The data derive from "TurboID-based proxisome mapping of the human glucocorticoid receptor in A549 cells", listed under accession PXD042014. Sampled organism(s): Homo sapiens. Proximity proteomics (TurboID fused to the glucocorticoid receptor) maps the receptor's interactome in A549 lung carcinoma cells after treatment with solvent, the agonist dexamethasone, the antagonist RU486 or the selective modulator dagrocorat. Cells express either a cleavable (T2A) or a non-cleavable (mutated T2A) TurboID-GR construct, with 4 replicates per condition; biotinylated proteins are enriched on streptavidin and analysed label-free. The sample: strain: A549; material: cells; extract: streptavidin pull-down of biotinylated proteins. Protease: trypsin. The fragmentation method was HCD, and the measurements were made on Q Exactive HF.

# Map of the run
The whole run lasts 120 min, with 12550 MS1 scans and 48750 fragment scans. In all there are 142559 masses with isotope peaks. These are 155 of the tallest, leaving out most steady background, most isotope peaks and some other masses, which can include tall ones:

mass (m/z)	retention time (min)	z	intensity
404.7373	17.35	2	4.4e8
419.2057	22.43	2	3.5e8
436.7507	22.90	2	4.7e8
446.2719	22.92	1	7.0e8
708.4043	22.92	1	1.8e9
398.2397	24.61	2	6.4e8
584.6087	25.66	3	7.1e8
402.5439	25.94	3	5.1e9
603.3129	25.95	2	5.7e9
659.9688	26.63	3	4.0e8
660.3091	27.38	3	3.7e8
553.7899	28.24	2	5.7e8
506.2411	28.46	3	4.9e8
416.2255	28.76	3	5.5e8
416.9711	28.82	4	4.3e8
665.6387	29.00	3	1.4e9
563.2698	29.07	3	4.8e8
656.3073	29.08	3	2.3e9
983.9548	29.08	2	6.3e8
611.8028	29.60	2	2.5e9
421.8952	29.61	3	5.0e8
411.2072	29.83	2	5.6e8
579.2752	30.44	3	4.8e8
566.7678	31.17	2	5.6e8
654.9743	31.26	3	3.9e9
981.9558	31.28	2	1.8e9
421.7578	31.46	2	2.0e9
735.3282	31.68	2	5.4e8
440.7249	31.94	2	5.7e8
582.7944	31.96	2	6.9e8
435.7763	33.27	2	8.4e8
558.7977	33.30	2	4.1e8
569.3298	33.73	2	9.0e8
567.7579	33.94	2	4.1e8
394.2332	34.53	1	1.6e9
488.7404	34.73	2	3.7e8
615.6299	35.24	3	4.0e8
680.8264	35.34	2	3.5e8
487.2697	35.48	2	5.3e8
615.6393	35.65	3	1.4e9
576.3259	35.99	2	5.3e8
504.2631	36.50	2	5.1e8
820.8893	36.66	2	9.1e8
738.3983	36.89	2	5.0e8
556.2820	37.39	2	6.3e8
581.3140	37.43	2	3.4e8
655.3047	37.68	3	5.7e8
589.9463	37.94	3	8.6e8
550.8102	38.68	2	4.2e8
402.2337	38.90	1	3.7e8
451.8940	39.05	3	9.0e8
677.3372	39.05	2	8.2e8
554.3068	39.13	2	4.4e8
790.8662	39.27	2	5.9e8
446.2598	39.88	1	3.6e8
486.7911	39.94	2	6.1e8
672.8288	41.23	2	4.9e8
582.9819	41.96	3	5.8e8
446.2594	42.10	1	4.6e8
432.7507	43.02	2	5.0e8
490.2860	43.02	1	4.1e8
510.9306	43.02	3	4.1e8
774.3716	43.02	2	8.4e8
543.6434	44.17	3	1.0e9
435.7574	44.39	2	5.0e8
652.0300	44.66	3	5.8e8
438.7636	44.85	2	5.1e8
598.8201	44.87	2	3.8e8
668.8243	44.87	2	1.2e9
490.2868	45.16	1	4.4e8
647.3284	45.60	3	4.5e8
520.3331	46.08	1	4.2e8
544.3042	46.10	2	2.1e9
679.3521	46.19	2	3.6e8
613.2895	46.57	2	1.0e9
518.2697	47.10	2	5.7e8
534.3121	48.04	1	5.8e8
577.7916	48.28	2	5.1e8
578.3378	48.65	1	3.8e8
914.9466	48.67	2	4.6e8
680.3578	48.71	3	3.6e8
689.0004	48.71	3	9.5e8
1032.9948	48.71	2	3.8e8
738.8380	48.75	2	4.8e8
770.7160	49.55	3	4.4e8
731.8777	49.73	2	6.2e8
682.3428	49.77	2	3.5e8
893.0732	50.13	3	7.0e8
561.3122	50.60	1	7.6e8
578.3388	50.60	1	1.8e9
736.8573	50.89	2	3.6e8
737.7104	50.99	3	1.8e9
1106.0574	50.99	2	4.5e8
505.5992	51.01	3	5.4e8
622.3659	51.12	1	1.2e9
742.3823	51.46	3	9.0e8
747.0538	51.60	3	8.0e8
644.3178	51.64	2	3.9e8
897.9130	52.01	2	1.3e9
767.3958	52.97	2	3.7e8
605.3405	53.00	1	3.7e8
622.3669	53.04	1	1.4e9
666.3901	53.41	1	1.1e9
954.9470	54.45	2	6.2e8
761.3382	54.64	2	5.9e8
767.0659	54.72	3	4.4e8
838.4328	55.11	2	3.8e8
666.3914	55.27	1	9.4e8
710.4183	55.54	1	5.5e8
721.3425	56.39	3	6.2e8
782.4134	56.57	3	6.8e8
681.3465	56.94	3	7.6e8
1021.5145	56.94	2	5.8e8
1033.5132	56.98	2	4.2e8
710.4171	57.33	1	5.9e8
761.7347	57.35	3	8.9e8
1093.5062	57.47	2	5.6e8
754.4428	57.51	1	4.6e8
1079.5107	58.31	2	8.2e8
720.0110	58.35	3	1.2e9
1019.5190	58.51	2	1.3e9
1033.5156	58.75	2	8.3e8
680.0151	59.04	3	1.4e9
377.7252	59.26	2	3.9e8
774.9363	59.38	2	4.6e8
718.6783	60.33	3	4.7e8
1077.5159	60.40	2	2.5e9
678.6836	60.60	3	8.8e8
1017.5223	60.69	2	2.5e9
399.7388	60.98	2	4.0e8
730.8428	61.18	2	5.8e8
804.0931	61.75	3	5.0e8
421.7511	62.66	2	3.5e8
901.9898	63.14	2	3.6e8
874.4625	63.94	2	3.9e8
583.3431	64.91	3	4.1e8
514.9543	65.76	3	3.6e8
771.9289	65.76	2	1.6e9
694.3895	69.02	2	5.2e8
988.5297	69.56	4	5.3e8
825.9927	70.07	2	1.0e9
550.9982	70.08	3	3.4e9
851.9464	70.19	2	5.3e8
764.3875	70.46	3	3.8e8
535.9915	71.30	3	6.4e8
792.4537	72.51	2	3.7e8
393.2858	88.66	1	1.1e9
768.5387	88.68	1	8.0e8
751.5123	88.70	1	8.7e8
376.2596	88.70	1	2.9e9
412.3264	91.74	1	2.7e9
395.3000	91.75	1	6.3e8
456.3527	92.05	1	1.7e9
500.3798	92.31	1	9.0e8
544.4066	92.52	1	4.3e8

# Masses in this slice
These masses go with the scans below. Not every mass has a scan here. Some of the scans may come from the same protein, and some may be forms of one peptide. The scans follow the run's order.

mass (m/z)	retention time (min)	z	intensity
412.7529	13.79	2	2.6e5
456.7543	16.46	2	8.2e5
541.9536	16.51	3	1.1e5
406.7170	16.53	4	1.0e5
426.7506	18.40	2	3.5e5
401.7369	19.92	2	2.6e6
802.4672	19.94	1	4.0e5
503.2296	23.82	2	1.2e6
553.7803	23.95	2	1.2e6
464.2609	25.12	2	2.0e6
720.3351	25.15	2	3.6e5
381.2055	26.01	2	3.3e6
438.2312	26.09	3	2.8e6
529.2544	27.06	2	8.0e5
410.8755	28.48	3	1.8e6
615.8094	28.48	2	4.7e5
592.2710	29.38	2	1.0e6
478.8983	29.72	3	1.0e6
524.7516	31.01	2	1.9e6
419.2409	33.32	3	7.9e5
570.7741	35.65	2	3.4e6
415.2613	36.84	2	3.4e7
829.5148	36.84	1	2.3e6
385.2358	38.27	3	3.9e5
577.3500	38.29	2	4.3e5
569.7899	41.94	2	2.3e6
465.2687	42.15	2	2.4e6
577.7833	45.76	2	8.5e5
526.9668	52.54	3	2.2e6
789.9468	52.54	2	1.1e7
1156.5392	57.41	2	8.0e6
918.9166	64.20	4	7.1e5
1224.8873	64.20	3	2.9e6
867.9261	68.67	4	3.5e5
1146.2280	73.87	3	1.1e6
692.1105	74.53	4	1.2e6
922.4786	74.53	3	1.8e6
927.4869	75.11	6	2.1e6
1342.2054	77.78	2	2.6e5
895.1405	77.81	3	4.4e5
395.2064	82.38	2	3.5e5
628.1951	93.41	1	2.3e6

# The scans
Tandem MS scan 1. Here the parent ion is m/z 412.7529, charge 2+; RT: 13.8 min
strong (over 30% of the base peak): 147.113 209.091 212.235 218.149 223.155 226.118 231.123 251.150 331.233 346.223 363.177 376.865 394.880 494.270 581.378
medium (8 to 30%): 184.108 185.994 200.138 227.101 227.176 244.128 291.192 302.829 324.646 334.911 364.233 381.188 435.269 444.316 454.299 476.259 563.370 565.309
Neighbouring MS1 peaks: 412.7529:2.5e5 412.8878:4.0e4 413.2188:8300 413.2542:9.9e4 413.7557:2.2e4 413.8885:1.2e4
Labelled peaks: 147.113 [y1 +K]; 218.149 [y2 +A]; 331.233 [y3 +L]; 444.316 [y4 +I]; 581.378 [y5 +H]; 291.192 [y5++]; 244.128 [b2 +DK]; 381.188 [b3 +H]; 494.270 [b4 +I]; 200.138 [y2-H2O]; 226.118 [b2-H2O]; 227.101 [b2-NH3]; 363.177 [b3-H2O]; 476.259 [b4-H2O]; 223.155 [internal-HI-CO]; 227.176 [internal-IL]; 251.150 [internal-HI]; 364.233 [internal-HIL]; 435.269 [internal-HILA]
Best candidate: DKHILAK
Conf.: 99%

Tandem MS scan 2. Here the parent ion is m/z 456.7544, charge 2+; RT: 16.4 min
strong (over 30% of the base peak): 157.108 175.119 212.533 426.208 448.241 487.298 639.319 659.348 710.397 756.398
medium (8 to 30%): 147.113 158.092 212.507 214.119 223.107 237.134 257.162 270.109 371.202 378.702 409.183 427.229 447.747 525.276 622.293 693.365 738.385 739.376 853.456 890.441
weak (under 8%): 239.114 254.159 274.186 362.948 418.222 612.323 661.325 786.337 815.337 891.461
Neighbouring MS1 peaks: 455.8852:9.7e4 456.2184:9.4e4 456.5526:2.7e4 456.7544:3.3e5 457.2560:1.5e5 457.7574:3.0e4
Labelled peaks: 175.119 [y1 +R]; 274.186 [y2 +V]; 487.298 [y4 +VN]; 659.348 [y6 +GD]; 756.398 [y7 +P]; 378.702 [y7++]; 254.159 [b2 +RP]; 426.208 [b4 +GD]; 525.276 [b5 +V]; 639.319 [b6 +N]; 738.385 [b7 +V]; 157.108 [y1-H2O]; 158.092 [y1-NH3]; 257.162 [y2-NH3]; 371.202 [y3-NH3]; 739.376 [y7-NH3]; 237.134 [b2-NH3]; 409.183 [b4-NH3]; 622.293 [b6-NH3]; 710.397 [a7]; 447.747 [prec-H2O++]; 448.241 [prec-NH3++]; 214.119 [internal-VN]; 270.109 [internal-PGD]
Best candidate: RPGDVNVR
Conf.: 99%

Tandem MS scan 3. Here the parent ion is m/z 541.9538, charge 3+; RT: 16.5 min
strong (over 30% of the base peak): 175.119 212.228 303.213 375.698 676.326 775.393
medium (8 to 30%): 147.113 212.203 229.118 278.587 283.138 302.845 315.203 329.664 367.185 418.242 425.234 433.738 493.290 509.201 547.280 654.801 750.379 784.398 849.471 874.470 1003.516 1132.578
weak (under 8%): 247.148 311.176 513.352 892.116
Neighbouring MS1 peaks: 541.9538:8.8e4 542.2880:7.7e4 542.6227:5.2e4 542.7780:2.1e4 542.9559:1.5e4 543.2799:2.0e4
Labelled peaks: 175.119 [y1 +R]; 303.213 [y2 +K]; 418.242 [y3 +D]; 547.280 [y4 +E]; 676.326 [y5 +E]; 775.393 [y6 +V]; 874.470 [y7 +V]; 1003.516 [y8 +E]; 493.290 [b4]; 247.148 [b4++]; 311.176 [b5++ +Q]; 750.379 [b6 +E]; 375.698 [b6++]; 849.471 [b7 +V]; 425.234 [b7++]; 329.664 [y5-H2O++]; 367.185 [b6-NH3++]; 229.118 [internal-EV]
Best candidate: KLNHQEVVEEDKR
Conf.: 99%

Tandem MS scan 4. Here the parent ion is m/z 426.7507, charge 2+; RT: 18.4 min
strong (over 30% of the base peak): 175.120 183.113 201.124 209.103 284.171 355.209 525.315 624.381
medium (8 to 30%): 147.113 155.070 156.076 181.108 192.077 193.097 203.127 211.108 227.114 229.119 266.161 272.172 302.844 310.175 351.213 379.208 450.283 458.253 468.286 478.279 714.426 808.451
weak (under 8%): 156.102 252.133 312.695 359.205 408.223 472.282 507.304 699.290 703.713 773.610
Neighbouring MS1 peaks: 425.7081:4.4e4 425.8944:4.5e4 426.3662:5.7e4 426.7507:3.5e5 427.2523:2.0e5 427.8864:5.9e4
Labelled peaks: 147.113 [y1 +K]; 284.171 [y2 +H]; 355.209 [y3 +A]; 525.315 [y5 +GI]; 624.381 [y6 +V]; 312.695 [y6++]; 229.119 [b2 +EV]; 266.161 [y2-H2O]; 450.283 [y4-H2O]; 211.108 [b2-H2O]; 310.175 [b3-H2O]; 201.124 [a2]; 181.108 [internal-AH-CO]; 209.103 [internal-AH]; 379.208 [internal-GIAH]
Best candidate: EVVGIAHK
Conf.: 99%

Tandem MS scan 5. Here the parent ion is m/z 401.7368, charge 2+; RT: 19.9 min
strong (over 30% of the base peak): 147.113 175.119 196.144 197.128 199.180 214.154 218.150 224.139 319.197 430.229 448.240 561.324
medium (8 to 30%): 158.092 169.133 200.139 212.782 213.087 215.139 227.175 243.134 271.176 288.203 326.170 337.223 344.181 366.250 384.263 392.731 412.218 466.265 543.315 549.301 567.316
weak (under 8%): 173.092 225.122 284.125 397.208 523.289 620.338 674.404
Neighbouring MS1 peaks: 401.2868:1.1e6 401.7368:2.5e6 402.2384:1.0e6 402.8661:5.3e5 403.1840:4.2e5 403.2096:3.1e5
Labelled peaks: 147.113 [y1 +K]; 218.150 [y2 +A]; 319.197 [y3 +T]; 448.240 [y4 +E]; 561.324 [y5 +I]; 674.404 [y6 +I]; 200.139 [y2-H2O]; 430.229 [y4-H2O]; 543.315 [y5-H2O]; 224.139 [b2-H2O]; 225.122 [b2-NH3]; 337.223 [b3-H2O]; 466.265 [b4-H2O]; 567.316 [b5-H2O]; 214.154 [a2]; 392.731 [prec-H2O++]; 173.092 [internal-TA]; 199.180 [internal-II-CO]; 215.139 [internal-IE-CO]; 227.175 [internal-II]; 243.134 [internal-IE]; 326.170 [internal-IET-H2O]; 344.181 [internal-IET]
Best candidate: QIIETAK
Conf.: 99%

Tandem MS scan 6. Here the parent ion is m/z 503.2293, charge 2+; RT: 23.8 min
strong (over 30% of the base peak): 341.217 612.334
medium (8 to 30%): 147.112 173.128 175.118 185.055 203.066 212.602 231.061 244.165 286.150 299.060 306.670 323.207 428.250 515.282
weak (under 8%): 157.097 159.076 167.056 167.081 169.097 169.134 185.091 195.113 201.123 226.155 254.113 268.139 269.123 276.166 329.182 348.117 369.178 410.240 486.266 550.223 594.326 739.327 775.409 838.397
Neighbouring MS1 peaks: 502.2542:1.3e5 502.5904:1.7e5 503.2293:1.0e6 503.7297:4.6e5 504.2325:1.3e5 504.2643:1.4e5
Labelled peaks: 147.112 [y1 +K]; 244.165 [y2 +P]; 341.217 [y3 +P]; 428.250 [y4 +S]; 515.282 [y5 +S]; 612.334 [y6 +P]; 306.670 [y6++]; 231.061 [b2 +DD]; 226.155 [y2-H2O]; 323.207 [y3-H2O]; 410.240 [y4-H2O]; 594.326 [y6-H2O]; 203.066 [a2]; 157.097 [internal-PS-CO]; 167.081 [internal-PS-H2O]; 185.091 [internal-PS]; 195.113 [internal-PP]; 369.178 [internal-PSSP]
Best candidate: DDYPSSPPK
Conf.: 99%

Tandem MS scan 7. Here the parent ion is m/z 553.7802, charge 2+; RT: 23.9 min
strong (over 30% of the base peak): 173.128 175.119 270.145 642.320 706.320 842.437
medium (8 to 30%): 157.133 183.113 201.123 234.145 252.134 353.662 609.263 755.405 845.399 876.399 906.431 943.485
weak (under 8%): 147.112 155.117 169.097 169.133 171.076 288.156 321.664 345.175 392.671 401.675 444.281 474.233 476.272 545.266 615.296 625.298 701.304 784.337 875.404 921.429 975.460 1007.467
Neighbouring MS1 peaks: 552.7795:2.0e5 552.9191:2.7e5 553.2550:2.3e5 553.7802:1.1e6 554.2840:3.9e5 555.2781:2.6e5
Labelled peaks: 175.119 [y1 +R]; 609.263 [y5]; 706.320 [y6 +P]; 353.662 [y6++]; 906.431 [y8 +SL]; 1007.467 [y9 +T]; 201.123 [b2 +VT]; 288.156 [b3 +S]; 474.233 [y4-CH4SO]; 642.320 [y6-CH4SO]; 321.664 [y6-CH4SO++]; 755.405 [y7-CH4SO]; 842.437 [y8-CH4SO]; 943.485 [y9-CH4SO]; 183.113 [b2-H2O]; 270.145 [b3-H2O]; 173.128 [a2]; 545.266 [prec-NH3++]; 169.097 [internal-PA]
Best candidate: VTSLPAM[Oxidation]TDR
Conf.: 99%

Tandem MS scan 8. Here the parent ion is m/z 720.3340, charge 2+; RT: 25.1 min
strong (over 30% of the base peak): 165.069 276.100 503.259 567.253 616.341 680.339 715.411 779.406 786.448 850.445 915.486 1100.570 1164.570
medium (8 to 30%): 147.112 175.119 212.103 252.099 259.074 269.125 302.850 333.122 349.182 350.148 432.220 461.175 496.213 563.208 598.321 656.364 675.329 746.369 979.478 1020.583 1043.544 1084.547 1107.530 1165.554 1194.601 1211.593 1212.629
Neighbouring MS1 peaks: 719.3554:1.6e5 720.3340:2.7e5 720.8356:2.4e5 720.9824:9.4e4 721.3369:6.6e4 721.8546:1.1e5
Labelled peaks: 175.119 [y1 +R]; 349.182 [y3 +SS]; 496.213 [y4 +M[Oxidation]]; 567.253 [y5 +A]; 680.339 [y6 +L]; 779.406 [y7 +V]; 850.445 [y8 +A]; 979.478 [y9 +E]; 1107.530 [y10 +Q]; 1164.570 [y11 +G]; 276.100 [b2 +M[Oxidation]Q]; 333.122 [b3 +G]; 461.175 [b4 +Q]; 432.220 [y4-CH4SO]; 503.259 [y5-CH4SO]; 616.341 [y6-CH4SO]; 715.411 [y7-CH4SO]; 786.448 [y8-CH4SO]; 915.486 [y9-CH4SO]; 1043.544 [y10-CH4SO]; 1100.570 [y11-CH4SO]; 212.103 [b2-CH4SO]; 259.074 [b2-NH3]; 269.125 [b3-CH4SO]
Best candidate: M[Oxidation]QGQEAVLAM[Oxidation]SSR
Conf.: 99%

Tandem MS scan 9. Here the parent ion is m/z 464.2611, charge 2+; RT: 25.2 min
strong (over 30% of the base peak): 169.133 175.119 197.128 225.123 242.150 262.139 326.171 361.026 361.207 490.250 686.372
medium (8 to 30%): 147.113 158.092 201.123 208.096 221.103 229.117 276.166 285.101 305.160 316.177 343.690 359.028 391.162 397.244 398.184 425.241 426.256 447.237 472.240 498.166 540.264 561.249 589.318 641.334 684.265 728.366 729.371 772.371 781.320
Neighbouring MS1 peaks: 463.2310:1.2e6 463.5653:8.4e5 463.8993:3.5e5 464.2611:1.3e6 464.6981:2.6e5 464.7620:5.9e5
Labelled peaks: 147.113 [y1 +K]; 262.139 [y2 +D]; 361.207 [y3 +V]; 490.250 [y4 +E]; 589.318 [y5 +V]; 686.372 [y6 +P]; 343.690 [y6++]; 242.150 [b2 +IQ]; 472.240 [y4-H2O]; 225.123 [b2-NH3]; 326.171 [internal-PVE]; 425.241 [internal-PVEV]; 540.264 [internal-PVEVD]
Best candidate: IQPVEVDK
Conf.: 99%

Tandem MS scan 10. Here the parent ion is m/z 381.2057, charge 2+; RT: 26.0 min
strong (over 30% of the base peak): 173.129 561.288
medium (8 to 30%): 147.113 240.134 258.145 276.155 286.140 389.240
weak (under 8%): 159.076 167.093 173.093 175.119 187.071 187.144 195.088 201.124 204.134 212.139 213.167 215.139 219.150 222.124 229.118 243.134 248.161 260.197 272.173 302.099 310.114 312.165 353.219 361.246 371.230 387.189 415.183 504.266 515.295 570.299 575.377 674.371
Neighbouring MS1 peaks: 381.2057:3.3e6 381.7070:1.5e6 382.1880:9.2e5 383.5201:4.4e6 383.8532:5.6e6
Labelled peaks: 147.113 [y1 +K]; 276.155 [y2 +E]; 389.240 [y3 +L]; 504.266 [y4 +D]; 561.288 [y5 +G]; 674.371 [y6 +L]; 201.124 [b2 +SL]; 258.145 [b3 +G]; 371.230 [y3-H2O]; 240.134 [b3-H2O]; 173.129 [a2]; 215.139 [internal-LE-CO]; 229.118 [internal-DL]; 243.134 [internal-LE]; 286.140 [internal-LGD]; 415.183 [internal-GDLE]
Best candidate: SLGDLEK
Conf.: 99%

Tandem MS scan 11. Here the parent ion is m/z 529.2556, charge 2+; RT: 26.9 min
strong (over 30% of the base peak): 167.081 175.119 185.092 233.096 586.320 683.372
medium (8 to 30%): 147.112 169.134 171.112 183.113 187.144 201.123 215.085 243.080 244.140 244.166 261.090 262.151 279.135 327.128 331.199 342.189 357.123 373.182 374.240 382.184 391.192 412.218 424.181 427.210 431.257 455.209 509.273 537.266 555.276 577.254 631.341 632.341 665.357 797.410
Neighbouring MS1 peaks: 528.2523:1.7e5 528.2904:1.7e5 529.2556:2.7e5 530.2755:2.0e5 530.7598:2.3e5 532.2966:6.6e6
Labelled peaks: 147.112 [y1 +K]; 374.240 [y3 +NI]; 586.320 [y5 +PD]; 683.372 [y6 +P]; 342.189 [y6++]; 797.410 [y7 +N]; 261.090 [b2 +EM]; 665.357 [y6-H2O]; 243.080 [b2-H2O]; 357.123 [b3-H2O]; 233.096 [a2]; 327.128 [internal-PDN]; 424.181 [internal-NPPD]; 537.266 [internal-PPDNI]
Best candidate: EMNPPDNIK
Conf.: 99%

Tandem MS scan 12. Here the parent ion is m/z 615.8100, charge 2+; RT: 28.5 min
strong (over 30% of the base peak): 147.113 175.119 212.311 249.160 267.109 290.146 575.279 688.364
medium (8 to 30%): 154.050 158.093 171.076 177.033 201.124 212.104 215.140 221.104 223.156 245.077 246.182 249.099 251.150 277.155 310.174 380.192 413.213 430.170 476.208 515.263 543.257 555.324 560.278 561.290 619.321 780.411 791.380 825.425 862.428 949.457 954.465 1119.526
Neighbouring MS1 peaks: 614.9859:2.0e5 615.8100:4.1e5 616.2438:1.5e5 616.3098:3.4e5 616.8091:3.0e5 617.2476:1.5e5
Labelled peaks: 175.119 [y1 +R]; 290.146 [y2 +D]; 476.208 [y4 +AD]; 575.279 [y5 +V]; 688.364 [y6 +I]; 825.425 [y7 +H]; 413.213 [y7++]; 954.465 [y8 +E]; 277.155 [b2 +LY]; 543.257 [b4 +EH]; 158.093 [y1-NH3]; 249.160 [a2]; 515.263 [a4]; 223.156 [internal-HI-CO]; 249.099 [internal-EH-H2O]; 251.150 [internal-HI]; 267.109 [internal-EH]; 380.192 [internal-EHI]; 430.170 [internal-YEH]
Best candidate: LYEHIVADDR
Conf.: 99%

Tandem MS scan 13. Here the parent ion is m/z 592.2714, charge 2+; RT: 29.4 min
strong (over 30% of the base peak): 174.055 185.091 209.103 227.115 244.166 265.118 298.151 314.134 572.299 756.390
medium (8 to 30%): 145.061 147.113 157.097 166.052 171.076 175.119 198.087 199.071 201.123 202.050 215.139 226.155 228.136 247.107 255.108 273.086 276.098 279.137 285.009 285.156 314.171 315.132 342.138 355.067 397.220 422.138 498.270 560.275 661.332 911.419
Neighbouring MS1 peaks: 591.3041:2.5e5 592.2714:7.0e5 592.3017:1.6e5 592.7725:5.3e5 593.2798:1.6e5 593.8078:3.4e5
Labelled peaks: 227.115 [y2 +HA]; 298.151 [y3 +A]; 397.220 [y4 +V]; 498.270 [y5 +T]; 661.332 [y6 +Y]; 911.419 [y8 +SY]; 145.061 [b2 +GS]; 209.103 [y2-H2O]; 255.108 [b3-H2O]; 342.138 [b4-H2O]
Best candidate: GSQSYYTVAHA
Conf.: 99%

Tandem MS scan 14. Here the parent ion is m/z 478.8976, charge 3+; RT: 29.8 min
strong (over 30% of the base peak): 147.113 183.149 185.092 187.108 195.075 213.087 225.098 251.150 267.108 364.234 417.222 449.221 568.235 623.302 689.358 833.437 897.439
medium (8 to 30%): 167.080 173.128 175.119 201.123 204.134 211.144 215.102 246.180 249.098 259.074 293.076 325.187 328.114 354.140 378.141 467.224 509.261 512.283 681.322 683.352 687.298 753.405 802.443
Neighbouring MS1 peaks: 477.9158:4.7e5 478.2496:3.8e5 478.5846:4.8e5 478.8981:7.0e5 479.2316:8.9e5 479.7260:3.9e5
Labelled peaks: 175.119 [y1 +R]; 687.298 [y5]; 897.439 [y7 +PL]; 449.221 [y7++]; 213.087 [b2 +DP]; 328.114 [b3 +D]; 509.261 [y4-CH4SO]; 623.302 [y5-CH4SO]; 833.437 [y7-CH4SO]; 417.222 [y7-CH4SO++]; 195.075 [b2-H2O]; 185.092 [a2]; 325.187 [internal-PLN]
Best candidate: DPDPIPLNHNM[Oxidation]R
Conf.: 90%

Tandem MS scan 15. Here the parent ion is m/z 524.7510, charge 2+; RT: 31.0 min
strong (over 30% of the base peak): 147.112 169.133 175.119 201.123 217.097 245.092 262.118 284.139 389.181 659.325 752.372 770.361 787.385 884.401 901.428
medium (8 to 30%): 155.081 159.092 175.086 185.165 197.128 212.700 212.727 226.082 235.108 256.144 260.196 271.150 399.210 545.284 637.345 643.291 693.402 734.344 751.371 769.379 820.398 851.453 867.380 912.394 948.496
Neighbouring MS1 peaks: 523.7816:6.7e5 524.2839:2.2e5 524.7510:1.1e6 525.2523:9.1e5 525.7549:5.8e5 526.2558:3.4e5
Labelled peaks: 389.181 [y3 +PWS]; 545.284 [y4 +R]; 659.325 [y5 +N]; 787.385 [y6 +Q]; 901.428 [y7 +N]; 262.118 [b2 +FN]; 769.379 [y6-H2O]; 770.361 [y6-NH3]; 884.401 [y7-NH3]; 245.092 [b2-NH3]; 643.291 [b5-NH3]; 256.144 [internal-PW-CO]; 271.150 [internal-NR]; 284.139 [internal-PW]; 399.210 [internal-QNR]; 159.092 [Imm-W]
Best candidate: FNQNRPWS
Conf.: 99%

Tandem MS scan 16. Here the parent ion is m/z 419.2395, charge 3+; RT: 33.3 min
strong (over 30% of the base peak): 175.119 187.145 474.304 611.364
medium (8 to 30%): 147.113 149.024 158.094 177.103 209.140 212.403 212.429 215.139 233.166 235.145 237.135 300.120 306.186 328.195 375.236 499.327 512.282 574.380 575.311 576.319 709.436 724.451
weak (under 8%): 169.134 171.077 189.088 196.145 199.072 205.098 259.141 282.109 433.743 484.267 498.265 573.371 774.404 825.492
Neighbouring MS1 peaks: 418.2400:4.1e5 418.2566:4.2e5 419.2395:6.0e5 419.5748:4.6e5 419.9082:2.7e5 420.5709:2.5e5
Labelled peaks: 175.119 [y1 +R]; 375.236 [y3 +VT]; 474.304 [y4 +V]; 611.364 [y5 +H]; 306.186 [y5++]; 724.451 [y6 +I]; 825.492 [y7 +T]; 215.139 [b2 +TI]; 158.094 [y1-NH3]; 259.141 [y2-NH3]; 512.282 [y9-H2O++]; 187.145 [a2]; 171.077 [internal-ST-H2O]; 189.088 [internal-ST]; 209.140 [internal-HV-CO]; 237.135 [internal-HV]
Best candidate: TIESTIHVVTR
Conf.: 99%

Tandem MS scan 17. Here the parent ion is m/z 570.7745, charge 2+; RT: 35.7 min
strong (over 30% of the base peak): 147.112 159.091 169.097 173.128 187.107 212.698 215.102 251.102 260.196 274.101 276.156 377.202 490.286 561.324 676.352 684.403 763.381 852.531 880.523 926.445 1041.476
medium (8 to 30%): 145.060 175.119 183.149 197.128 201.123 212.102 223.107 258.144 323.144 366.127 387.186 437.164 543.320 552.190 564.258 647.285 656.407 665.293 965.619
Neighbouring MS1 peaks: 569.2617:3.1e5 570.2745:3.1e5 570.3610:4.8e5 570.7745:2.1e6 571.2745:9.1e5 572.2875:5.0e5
Labelled peaks: 147.112 [y1 +K]; 276.156 [y2 +E]; 377.202 [y3 +T]; 490.286 [y4 +L]; 561.324 [y5 +A]; 676.352 [y6 +D]; 763.381 [y7 +S]; 926.445 [y8 +Y]; 1041.476 [y9 +D]; 215.102 [b2 +VD]; 258.144 [y2-H2O]; 187.107 [a2]; 223.107 [internal-YS-CO]; 251.102 [internal-YS]; 274.101 [internal-SDA]; 366.127 [internal-DYS]; 387.186 [internal-SDAL]; 437.164 [internal-YSDA]
Best candidate: VDYSDALTEK
Conf.: 99%

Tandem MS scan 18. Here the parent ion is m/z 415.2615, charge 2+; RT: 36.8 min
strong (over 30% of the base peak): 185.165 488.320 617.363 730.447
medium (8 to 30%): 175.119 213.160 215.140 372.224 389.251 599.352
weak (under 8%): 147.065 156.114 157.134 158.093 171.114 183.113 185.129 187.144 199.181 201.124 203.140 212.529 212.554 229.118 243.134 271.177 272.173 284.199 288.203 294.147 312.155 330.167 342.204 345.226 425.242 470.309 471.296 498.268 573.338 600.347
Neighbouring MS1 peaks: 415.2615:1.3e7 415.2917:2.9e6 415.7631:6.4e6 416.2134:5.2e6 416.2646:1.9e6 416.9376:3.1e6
Labelled peaks: 389.251 [y3 +KNK]; 488.320 [y4 +V]; 617.363 [y5 +E]; 730.447 [y6 +I]; 213.160 [b2 +VI]; 342.204 [b3 +E]; 372.224 [y3-NH3]; 470.309 [y4-H2O]; 471.296 [y4-NH3]; 599.352 [y5-H2O]; 185.165 [a2]; 201.124 [internal-EV-CO]; 215.140 [internal-IE-CO]; 229.118 [internal-EV]; 243.134 [internal-IE]
Best candidate: VIEVKNK
Conf.: 95%

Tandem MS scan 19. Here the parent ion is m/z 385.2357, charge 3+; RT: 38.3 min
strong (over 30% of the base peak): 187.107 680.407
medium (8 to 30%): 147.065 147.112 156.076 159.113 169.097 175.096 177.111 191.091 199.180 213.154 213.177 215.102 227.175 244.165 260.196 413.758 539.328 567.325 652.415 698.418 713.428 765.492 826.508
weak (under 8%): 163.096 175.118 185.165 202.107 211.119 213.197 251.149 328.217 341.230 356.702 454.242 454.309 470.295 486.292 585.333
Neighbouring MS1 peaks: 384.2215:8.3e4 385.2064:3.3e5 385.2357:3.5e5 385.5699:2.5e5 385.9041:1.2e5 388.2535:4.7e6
Labelled peaks: 147.112 [y1 +K]; 260.196 [y2 +L]; 486.292 [y4 +PE]; 713.428 [y6 +AR]; 826.508 [y7 +L]; 413.758 [y7++]; 470.295 [y8++ +L]; 215.102 [b2 +DV]; 187.107 [a2]; 341.230 [internal-LAR]; 454.242 [internal-ARPE]; 454.309 [internal-LLAR]
Best candidate: DVLLARPELK
Conf.: 99%

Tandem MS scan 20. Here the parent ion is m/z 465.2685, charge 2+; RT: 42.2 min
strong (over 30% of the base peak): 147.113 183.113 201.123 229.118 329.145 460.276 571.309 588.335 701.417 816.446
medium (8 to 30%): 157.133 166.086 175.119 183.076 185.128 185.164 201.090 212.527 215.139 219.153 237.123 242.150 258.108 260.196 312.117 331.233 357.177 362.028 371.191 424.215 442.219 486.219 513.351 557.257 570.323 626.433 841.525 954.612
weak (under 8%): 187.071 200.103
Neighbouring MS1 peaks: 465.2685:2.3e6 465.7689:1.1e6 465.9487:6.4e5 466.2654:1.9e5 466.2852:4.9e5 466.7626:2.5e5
Labelled peaks: 147.113 [y1 +K]; 260.196 [y2 +L]; 331.233 [y3 +A]; 460.276 [y4 +E]; 588.335 [y5 +Q]; 701.417 [y6 +I]; 816.446 [y7 +D]; 229.118 [b2 +LD]; 570.323 [y5-H2O]; 571.309 [y5-NH3]; 201.123 [a2]; 157.133 [internal-AL-CO]; 185.128 [internal-AL]; 242.150 [internal-IQ]; 258.108 [internal-QE]; 329.145 [internal-QEA]; 357.177 [internal-DIQ]; 371.191 [internal-IQE]; 486.219 [internal-DIQE]
Best candidate: LDIQEALK
Conf.: 99%

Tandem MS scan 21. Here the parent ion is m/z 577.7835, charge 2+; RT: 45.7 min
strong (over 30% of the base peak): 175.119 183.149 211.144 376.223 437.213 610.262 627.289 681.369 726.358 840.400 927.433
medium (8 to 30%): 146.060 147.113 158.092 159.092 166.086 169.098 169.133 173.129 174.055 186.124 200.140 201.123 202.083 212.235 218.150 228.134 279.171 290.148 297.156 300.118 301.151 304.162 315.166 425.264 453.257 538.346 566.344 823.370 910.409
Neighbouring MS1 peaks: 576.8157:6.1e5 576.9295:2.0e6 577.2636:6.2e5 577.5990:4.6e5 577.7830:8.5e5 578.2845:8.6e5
Labelled peaks: 175.119 [y1 +R]; 290.148 [y2 +D]; 437.213 [y3 +F]; 627.289 [y4 +W[Trp->Kynurenin]]; 726.358 [y5 +V]; 840.400 [y6 +N]; 927.433 [y7 +S]; 228.134 [b3 +GGI]; 315.166 [b4 +S]; 158.092 [y1-NH3]; 610.262 [y4-NH3]; 823.370 [y6-NH3]; 910.409 [y7-NH3]; 297.156 [b4-H2O]; 200.140 [a3]; 173.129 [internal-IS-CO]; 201.123 [internal-IS]; 202.083 [internal-SN]; 301.151 [internal-SNV]; 159.092 [Imm-W]
Best candidate: GGISNVW[Trp->Kynurenin]FDR
Conf.: 90%

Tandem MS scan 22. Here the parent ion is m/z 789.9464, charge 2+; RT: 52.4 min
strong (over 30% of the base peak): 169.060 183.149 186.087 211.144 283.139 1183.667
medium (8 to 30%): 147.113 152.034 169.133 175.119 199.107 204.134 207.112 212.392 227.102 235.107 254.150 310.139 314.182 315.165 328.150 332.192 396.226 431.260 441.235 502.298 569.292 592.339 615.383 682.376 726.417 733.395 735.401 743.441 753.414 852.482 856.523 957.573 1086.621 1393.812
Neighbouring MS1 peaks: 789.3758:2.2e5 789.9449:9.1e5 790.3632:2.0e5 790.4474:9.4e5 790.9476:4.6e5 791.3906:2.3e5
Labelled peaks: 147.113 [y1 +K]; 204.134 [y2 +G]; 332.192 [y3 +Q]; 431.260 [y4 +V]; 502.298 [y5 +A]; 615.383 [y6 +L]; 743.441 [y7 +Q]; 856.523 [y8 +L]; 957.573 [y9 +T]; 1086.621 [y10 +E]; 1183.667 [y11 +P]; 592.339 [y11++]; 1393.812 [y13 +PL]; 186.087 [b2 +GQ]; 283.139 [b3 +P]; 396.226 [b4 +L]; 314.182 [y3-H2O]; 315.165 [y3-NH3]; 726.417 [y7-NH3]; 169.060 [b2-NH3]; 183.149 [internal-PL-CO]; 199.107 [internal-PE-CO]; 211.144 [internal-PL]; 227.102 [internal-PE]; 310.139 [internal-PET-H2O]; 328.150 [internal-PET]; 441.235 [internal-LPET]; 569.292 [internal-PETLQ]; 682.376 [internal-PETLQL]
Best candidate: GQPLPETLQLAVQGK
Conf.: 99%

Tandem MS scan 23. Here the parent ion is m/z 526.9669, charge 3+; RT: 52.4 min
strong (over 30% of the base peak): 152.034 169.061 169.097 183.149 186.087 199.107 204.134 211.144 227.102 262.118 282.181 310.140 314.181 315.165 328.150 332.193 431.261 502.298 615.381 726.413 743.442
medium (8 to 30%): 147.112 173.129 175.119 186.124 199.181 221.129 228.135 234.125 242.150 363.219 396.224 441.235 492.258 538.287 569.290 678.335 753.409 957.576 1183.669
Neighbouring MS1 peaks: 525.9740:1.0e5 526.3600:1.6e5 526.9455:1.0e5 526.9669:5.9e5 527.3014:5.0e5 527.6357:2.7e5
The same neutral mass as scan 22, at another charge and at about the same time. Shared peaks include that scan's y2, y3, y4, y5, y6, y7, y9 and y11.
Labelled peaks: 147.112 [y1 +K]; 204.134 [y2 +G]; 332.193 [y3 +Q]; 431.261 [y4 +V]; 502.298 [y5 +A]; 615.381 [y6 +L]; 743.442 [y7 +Q]; 957.576 [y9 +TL]; 1183.669 [y11 +PE]; 186.087 [b2 +GQ]; 396.224 [b4 +PL]; 186.124 [y2-H2O]; 314.181 [y3-H2O]; 315.165 [y3-NH3]; 726.413 [y7-NH3]; 169.061 [b2-NH3]; 183.149 [internal-PL-CO]; 199.107 [internal-PE-CO]; 211.144 [internal-PL]; 227.102 [internal-PE]; 228.135 [internal-VQ]; 242.150 [internal-LQ]; 310.140 [internal-PET-H2O]; 328.150 [internal-PET]; 441.235 [internal-LPET]; 538.287 [internal-PLPET]; 569.290 [internal-PETLQ]
Best candidate: GQPLPETLQLAVQGK
Conf.: 99%

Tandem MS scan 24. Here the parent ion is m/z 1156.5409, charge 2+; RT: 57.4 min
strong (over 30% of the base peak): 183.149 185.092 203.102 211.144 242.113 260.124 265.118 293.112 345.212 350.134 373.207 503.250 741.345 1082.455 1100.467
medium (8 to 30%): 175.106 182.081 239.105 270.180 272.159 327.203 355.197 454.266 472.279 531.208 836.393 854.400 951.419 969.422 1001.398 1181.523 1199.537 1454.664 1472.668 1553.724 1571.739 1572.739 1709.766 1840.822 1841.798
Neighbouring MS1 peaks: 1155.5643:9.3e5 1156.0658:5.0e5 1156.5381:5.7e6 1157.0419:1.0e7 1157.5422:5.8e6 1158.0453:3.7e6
Labelled peaks: none
Best candidate: none found

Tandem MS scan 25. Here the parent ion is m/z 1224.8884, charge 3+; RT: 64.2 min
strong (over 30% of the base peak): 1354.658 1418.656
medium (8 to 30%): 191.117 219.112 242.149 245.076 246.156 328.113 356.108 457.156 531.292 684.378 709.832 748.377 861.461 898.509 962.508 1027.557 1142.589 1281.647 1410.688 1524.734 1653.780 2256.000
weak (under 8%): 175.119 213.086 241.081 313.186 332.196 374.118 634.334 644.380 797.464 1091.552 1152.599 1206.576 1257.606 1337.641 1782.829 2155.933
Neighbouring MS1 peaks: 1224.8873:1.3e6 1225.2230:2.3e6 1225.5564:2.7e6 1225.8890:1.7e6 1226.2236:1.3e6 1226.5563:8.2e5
Labelled peaks: 175.119 [y1 +R]; 246.156 [y2 +A]; 634.334 [y5 +QM[Oxidation]I]; 748.377 [y6 +N]; 861.461 [y7 +L]; 962.508 [y8 +T]; 1091.552 [y9 +E]; 1206.576 [y10 +D]; 1418.656 [y12 +PD]; 709.832 [y12++]; 219.112 [b2 +AF]; 332.196 [b3 +L]; 531.292 [b5 +QA]; 644.380 [b6 +I]; 1152.599 [b10]; 1281.647 [b11 +E]; 1410.688 [b12 +E]; 1524.734 [b13 +N]; 1653.780 [b14 +E]; 1782.829 [b15 +E]; 2155.933 [b18 +EDE]; 684.378 [y6-CH4SO]; 797.464 [y7-CH4SO]; 898.509 [y8-CH4SO]; 1027.557 [y9-CH4SO]; 1257.606 [y11-CH4SO]; 1354.658 [y12-CH4SO]; 191.117 [a2]; 213.086 [internal-PD]; 242.149 [internal-LQ]; 245.076 [internal-ED]; 313.186 [internal-LQA]; 328.113 [internal-PDD]; 356.108 [internal-EED-H2O]; 374.118 [internal-EED]; 457.156 [internal-PDDE]
Best candidate: AFLQAILEHEEENEEEDEVPDDETLNQM[Oxidation]IAR
Conf.: 99%

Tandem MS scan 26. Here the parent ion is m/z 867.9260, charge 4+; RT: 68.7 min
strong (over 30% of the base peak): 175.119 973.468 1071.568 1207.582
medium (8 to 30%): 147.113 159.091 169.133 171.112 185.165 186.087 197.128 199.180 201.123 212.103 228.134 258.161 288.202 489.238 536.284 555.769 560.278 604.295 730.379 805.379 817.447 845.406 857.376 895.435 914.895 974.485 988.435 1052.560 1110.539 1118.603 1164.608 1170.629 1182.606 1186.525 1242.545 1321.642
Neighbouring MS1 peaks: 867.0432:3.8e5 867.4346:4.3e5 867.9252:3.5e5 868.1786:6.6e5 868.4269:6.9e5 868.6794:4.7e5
Labelled peaks: 175.119 [y1 +R]; 489.238 [y4 +AQD]; 730.379 [y6 +LQ]; 845.406 [y7 +D]; 973.468 [y8 +Q]; 1110.539 [y9 +H]; 555.769 [y9++]; 1207.582 [y10 +P]; 604.295 [y10++]; 1321.642 [y11 +N]; 857.376 [y14++ +SDW[Trp->Kynurenin]]; 914.895 [y15++ +D]; 988.435 [y16++ +F]; 186.087 [b3 +AGG]; 1182.606 [b13]; 1164.608 [b13-H2O]; 171.112 [internal-GL]; 201.123 [internal-TV]; 212.103 [internal-NP]; 228.134 [internal-LN]; 159.091 [Imm-W]
Best candidate: AGGLGLNLQAADTVVIFDSDW[Trp->Kynurenin]NPHQDLQAQDR
Conf.: 35%
Runners-up: other, 65%

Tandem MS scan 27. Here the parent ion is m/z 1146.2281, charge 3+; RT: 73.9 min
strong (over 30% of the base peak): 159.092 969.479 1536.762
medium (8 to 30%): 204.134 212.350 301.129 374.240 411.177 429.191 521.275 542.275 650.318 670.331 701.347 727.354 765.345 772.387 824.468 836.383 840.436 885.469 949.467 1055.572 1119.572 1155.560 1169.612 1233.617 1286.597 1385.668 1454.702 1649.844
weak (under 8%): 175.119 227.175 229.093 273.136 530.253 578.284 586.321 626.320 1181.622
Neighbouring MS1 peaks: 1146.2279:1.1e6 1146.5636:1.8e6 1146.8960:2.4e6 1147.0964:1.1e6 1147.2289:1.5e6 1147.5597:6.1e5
Labelled peaks: 204.134 [y2 +GK]; 374.240 [y4 +GL]; 521.275 [y5 +M[Oxidation]]; 650.318 [y6 +E]; 765.345 [y7 +D]; 836.383 [y8 +A]; 949.467 [y9 +L]; 1119.572 [y11 +GI]; 1233.617 [y12 +N]; 301.129 [b2 +HY]; 429.191 [b3 +Q]; 542.275 [b4 +L]; 670.331 [b5 +Q]; 727.354 [b6 +G]; 840.436 [b7 +L]; 969.479 [b8 +E]; 1155.560 [b9 +W]; 578.284 [b9++]; 1286.597 [b10 +M]; 1385.668 [b11 +V]; 586.321 [y6-CH4SO]; 701.347 [y7-CH4SO]; 772.387 [y8-CH4SO]; 885.469 [y9-CH4SO]; 1055.572 [y11-CH4SO]; 1169.612 [y12-CH4SO]; 411.177 [b3-H2O]; 1454.702 [b12-H2O]; 273.136 [a2]; 227.175 [internal-IL]; 229.093 [internal-NN]; 159.092 [Imm-W]
Best candidate: HYQLQGLEWMVSLYNNNLNGILADEM[Oxidation]GLGK
Conf.: 99%

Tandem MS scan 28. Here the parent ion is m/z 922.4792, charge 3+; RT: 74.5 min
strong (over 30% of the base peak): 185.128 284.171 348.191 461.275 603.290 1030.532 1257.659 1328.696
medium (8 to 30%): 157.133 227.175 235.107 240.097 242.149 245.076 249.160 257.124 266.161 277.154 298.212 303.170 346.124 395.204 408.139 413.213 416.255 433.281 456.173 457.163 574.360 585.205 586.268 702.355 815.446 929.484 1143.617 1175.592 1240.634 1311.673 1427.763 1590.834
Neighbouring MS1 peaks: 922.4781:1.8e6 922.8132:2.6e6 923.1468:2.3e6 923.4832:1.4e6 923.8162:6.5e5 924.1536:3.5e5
Labelled peaks: 284.171 [y2 +HK]; 413.213 [y3 +E]; 603.290 [y4 +W[Trp->Kynurenin]]; 702.355 [y5 +V]; 815.446 [y6 +L]; 929.484 [y7 +N]; 1030.532 [y8 +T]; 1143.617 [y9 +L]; 1257.659 [y10 +N]; 1328.696 [y11 +A]; 1427.763 [y12 +V]; 1590.834 [y13 +Y]; 185.128 [b2 +LA]; 348.191 [b3 +Y]; 461.275 [b4 +L]; 574.360 [b5 +L]; 1175.592 [b10]; 266.161 [y2-H2O]; 395.204 [y3-H2O]; 586.268 [y4-NH3]; 1240.634 [y10-NH3]; 1311.673 [y11-NH3]; 157.133 [a2]; 433.281 [a4]; 227.175 [internal-LL]; 235.107 [internal-AY]; 242.149 [internal-LQ]; 245.076 [internal-DE]; 249.160 [internal-YL-CO]; 257.124 [internal-QQ]; 277.154 [internal-YL]; 346.124 [internal-TDE]; 408.139 [internal-DEY]
Best candidate: LAYLLQQTDEYVANLTNLVW[Trp->Kynurenin]EHK
Conf.: 90%

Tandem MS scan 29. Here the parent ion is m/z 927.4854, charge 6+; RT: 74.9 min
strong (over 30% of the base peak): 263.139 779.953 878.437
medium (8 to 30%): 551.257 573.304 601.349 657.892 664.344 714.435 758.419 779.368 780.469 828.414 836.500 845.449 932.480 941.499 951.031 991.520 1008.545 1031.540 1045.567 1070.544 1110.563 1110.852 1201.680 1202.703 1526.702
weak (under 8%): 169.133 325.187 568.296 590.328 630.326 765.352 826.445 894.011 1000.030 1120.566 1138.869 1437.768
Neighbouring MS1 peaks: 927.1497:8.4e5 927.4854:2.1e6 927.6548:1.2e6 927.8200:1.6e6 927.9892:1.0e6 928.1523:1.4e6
Labelled peaks: none
Best candidate: not identified

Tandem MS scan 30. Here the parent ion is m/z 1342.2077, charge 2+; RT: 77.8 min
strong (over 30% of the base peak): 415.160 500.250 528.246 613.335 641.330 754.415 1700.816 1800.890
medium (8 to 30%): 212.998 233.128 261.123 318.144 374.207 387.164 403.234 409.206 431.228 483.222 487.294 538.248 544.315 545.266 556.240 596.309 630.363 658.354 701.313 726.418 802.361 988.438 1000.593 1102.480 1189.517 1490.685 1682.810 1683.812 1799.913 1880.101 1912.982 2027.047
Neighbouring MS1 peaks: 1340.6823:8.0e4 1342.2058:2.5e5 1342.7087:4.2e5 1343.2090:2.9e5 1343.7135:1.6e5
Labelled peaks: 409.206 [y3 +FDK]; 538.248 [y4 +E]; 701.313 [y5 +Y]; 802.361 [y6 +T]; 988.438 [y7 +W]; 1102.480 [y8 +N]; 1189.517 [y9 +S]; 1490.685 [y12 +STL]; 1700.816 [y14 +PL]; 1912.982 [y16 +IV]; 545.266 [b5]; 658.354 [b6 +L]; 1682.810 [y14-H2O]; 528.246 [b5-NH3]; 641.330 [b6-NH3]; 754.415 [b7-NH3]; 630.363 [a6]; 233.128 [internal-PY-CO]; 261.123 [internal-PY]; 318.144 [internal-GPY]; 374.207 [internal-PYL]; 431.228 [internal-GPYL]; 487.294 [internal-PYLI]; 1683.812 [y14-H2O isotope]
Best candidate: LNGPYLIIVPLSTLSNWTYEFDK
Conf.: 99%

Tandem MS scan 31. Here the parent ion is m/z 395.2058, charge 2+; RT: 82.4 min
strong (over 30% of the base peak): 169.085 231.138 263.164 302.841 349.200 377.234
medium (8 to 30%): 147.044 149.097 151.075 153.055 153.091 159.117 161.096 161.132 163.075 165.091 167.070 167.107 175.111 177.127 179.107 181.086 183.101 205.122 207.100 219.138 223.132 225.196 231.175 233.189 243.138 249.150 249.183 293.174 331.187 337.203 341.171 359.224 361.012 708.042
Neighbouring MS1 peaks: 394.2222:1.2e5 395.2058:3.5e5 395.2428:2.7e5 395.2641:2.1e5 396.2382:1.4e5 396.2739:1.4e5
Labelled peaks: none
Best candidate: none found

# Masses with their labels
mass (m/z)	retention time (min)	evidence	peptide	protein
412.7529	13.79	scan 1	DKHILAK	SMARCA2 (or a close relative)
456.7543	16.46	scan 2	RPGDVNVR	SMARCD1
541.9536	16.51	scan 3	KLNHQEVVEEDKR	SYF2
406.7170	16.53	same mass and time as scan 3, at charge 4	KLNHQEVVEEDKR	SYF2
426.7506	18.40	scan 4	EVVGIAHK	PHYH
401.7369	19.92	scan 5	QIIETAK	SMARCA2
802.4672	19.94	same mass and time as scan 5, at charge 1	QIIETAK	SMARCA2
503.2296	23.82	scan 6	DDYPSSPPK	UBE2I
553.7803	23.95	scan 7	VTSLPAM[Oxidation]TDR	MED1
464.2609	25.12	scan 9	IQPVEVDK	GLDC
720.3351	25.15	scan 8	M[Oxidation]QGQEAVLAM[Oxidation]SSR	SF3B3
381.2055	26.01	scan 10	SLGDLEK	SMARCA2 (or a close relative)
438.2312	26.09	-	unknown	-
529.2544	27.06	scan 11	EMNPPDNIK	IL18
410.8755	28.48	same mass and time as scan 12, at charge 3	LYEHIVADDR	LSS
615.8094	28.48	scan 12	LYEHIVADDR	LSS
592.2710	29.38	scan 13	GSQSYYTVAHA	SMARCA2
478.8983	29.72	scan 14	DPDPIPLNHNM[Oxidation]R	MED1
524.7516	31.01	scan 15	FNQNRPWS	MED1
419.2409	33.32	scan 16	TIESTIHVVTR	USP34
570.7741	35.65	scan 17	VDYSDALTEK	SMARCA2
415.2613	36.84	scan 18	VIEVKNK	DHX32
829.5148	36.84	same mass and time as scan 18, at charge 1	VIEVKNK	DHX32
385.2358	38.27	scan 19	DVLLARPELK	DHX32
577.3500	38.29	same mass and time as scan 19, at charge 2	DVLLARPELK	DHX32
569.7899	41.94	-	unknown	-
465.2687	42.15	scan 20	LDIQEALK	SMARCD1
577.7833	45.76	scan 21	GGISNVW[Trp->Kynurenin]FDR	LYPLAL1
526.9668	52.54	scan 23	GQPLPETLQLAVQGK	SMARCA2
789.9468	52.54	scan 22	GQPLPETLQLAVQGK	SMARCA2
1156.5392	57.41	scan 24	unknown	-
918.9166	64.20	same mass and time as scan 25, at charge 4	AFLQAILEHEEENEEEDEVPDDETLNQM[Oxidation]IAR	SMARCA2
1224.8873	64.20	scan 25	AFLQAILEHEEENEEEDEVPDDETLNQM[Oxidation]IAR	SMARCA2
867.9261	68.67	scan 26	AGGLGLNLQAADTVVIFDSDW[Trp->Kynurenin]NPHQDLQAQDR (only a guess)	SMARCA2, if the peptide is right
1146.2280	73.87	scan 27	HYQLQGLEWMVSLYNNNLNGILADEM[Oxidation]GLGK	SMARCA2
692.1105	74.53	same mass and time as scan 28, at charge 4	LAYLLQQTDEYVANLTNLVW[Trp->Kynurenin]EHK	SMARCA2
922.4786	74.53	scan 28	LAYLLQQTDEYVANLTNLVW[Trp->Kynurenin]EHK	SMARCA2
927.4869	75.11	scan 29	unknown	-
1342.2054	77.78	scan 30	LNGPYLIIVPLSTLSNWTYEFDK	SMARCA2
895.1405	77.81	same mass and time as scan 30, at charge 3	LNGPYLIIVPLSTLSNWTYEFDK	SMARCA2
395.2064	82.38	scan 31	unknown	-
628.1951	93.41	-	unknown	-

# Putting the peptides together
- Scans 1, 5, 10, 13, 17, 22, 23, 25, 27, 28 and 30: 10 peptides of SWI/SNF-related matrix-associated actin-dependent regulator of chromatin subfamily A member 2 (SMARCA2, P51531). These scans cover residues 195-209, 526-548, 676-682, 697-707, 726-755, 772-794, 836-842, 1215-1245, 1314-1323 and 1463-1469 of its 1590 residues. 2 of the peptides could also come from a close relative. Scan 26 may belong here too.
- Scans 2 and 20: 2 peptides of SWI/SNF-related matrix-associated actin-dependent regulator of chromatin subfamily D member 1 (SMARCD1, Q96GM5). These scans cover residues 166-173 and 274-281 of its 515 residues.
- Scans 7, 14 and 15: 3 peptides of Mediator of RNA polymerase II transcription subunit 1 (MED1, Q15648). These scans cover residues 27-34, 71-80 and 351-362 of its 1581 residues.
- Scans 18 and 19: 2 peptides of Putative pre-mRNA-splicing factor ATP-dependent RNA helicase DHX32 (DHX32, Q7L7V1). These scans cover residues 203-212 and 234-240 of its 743 residues.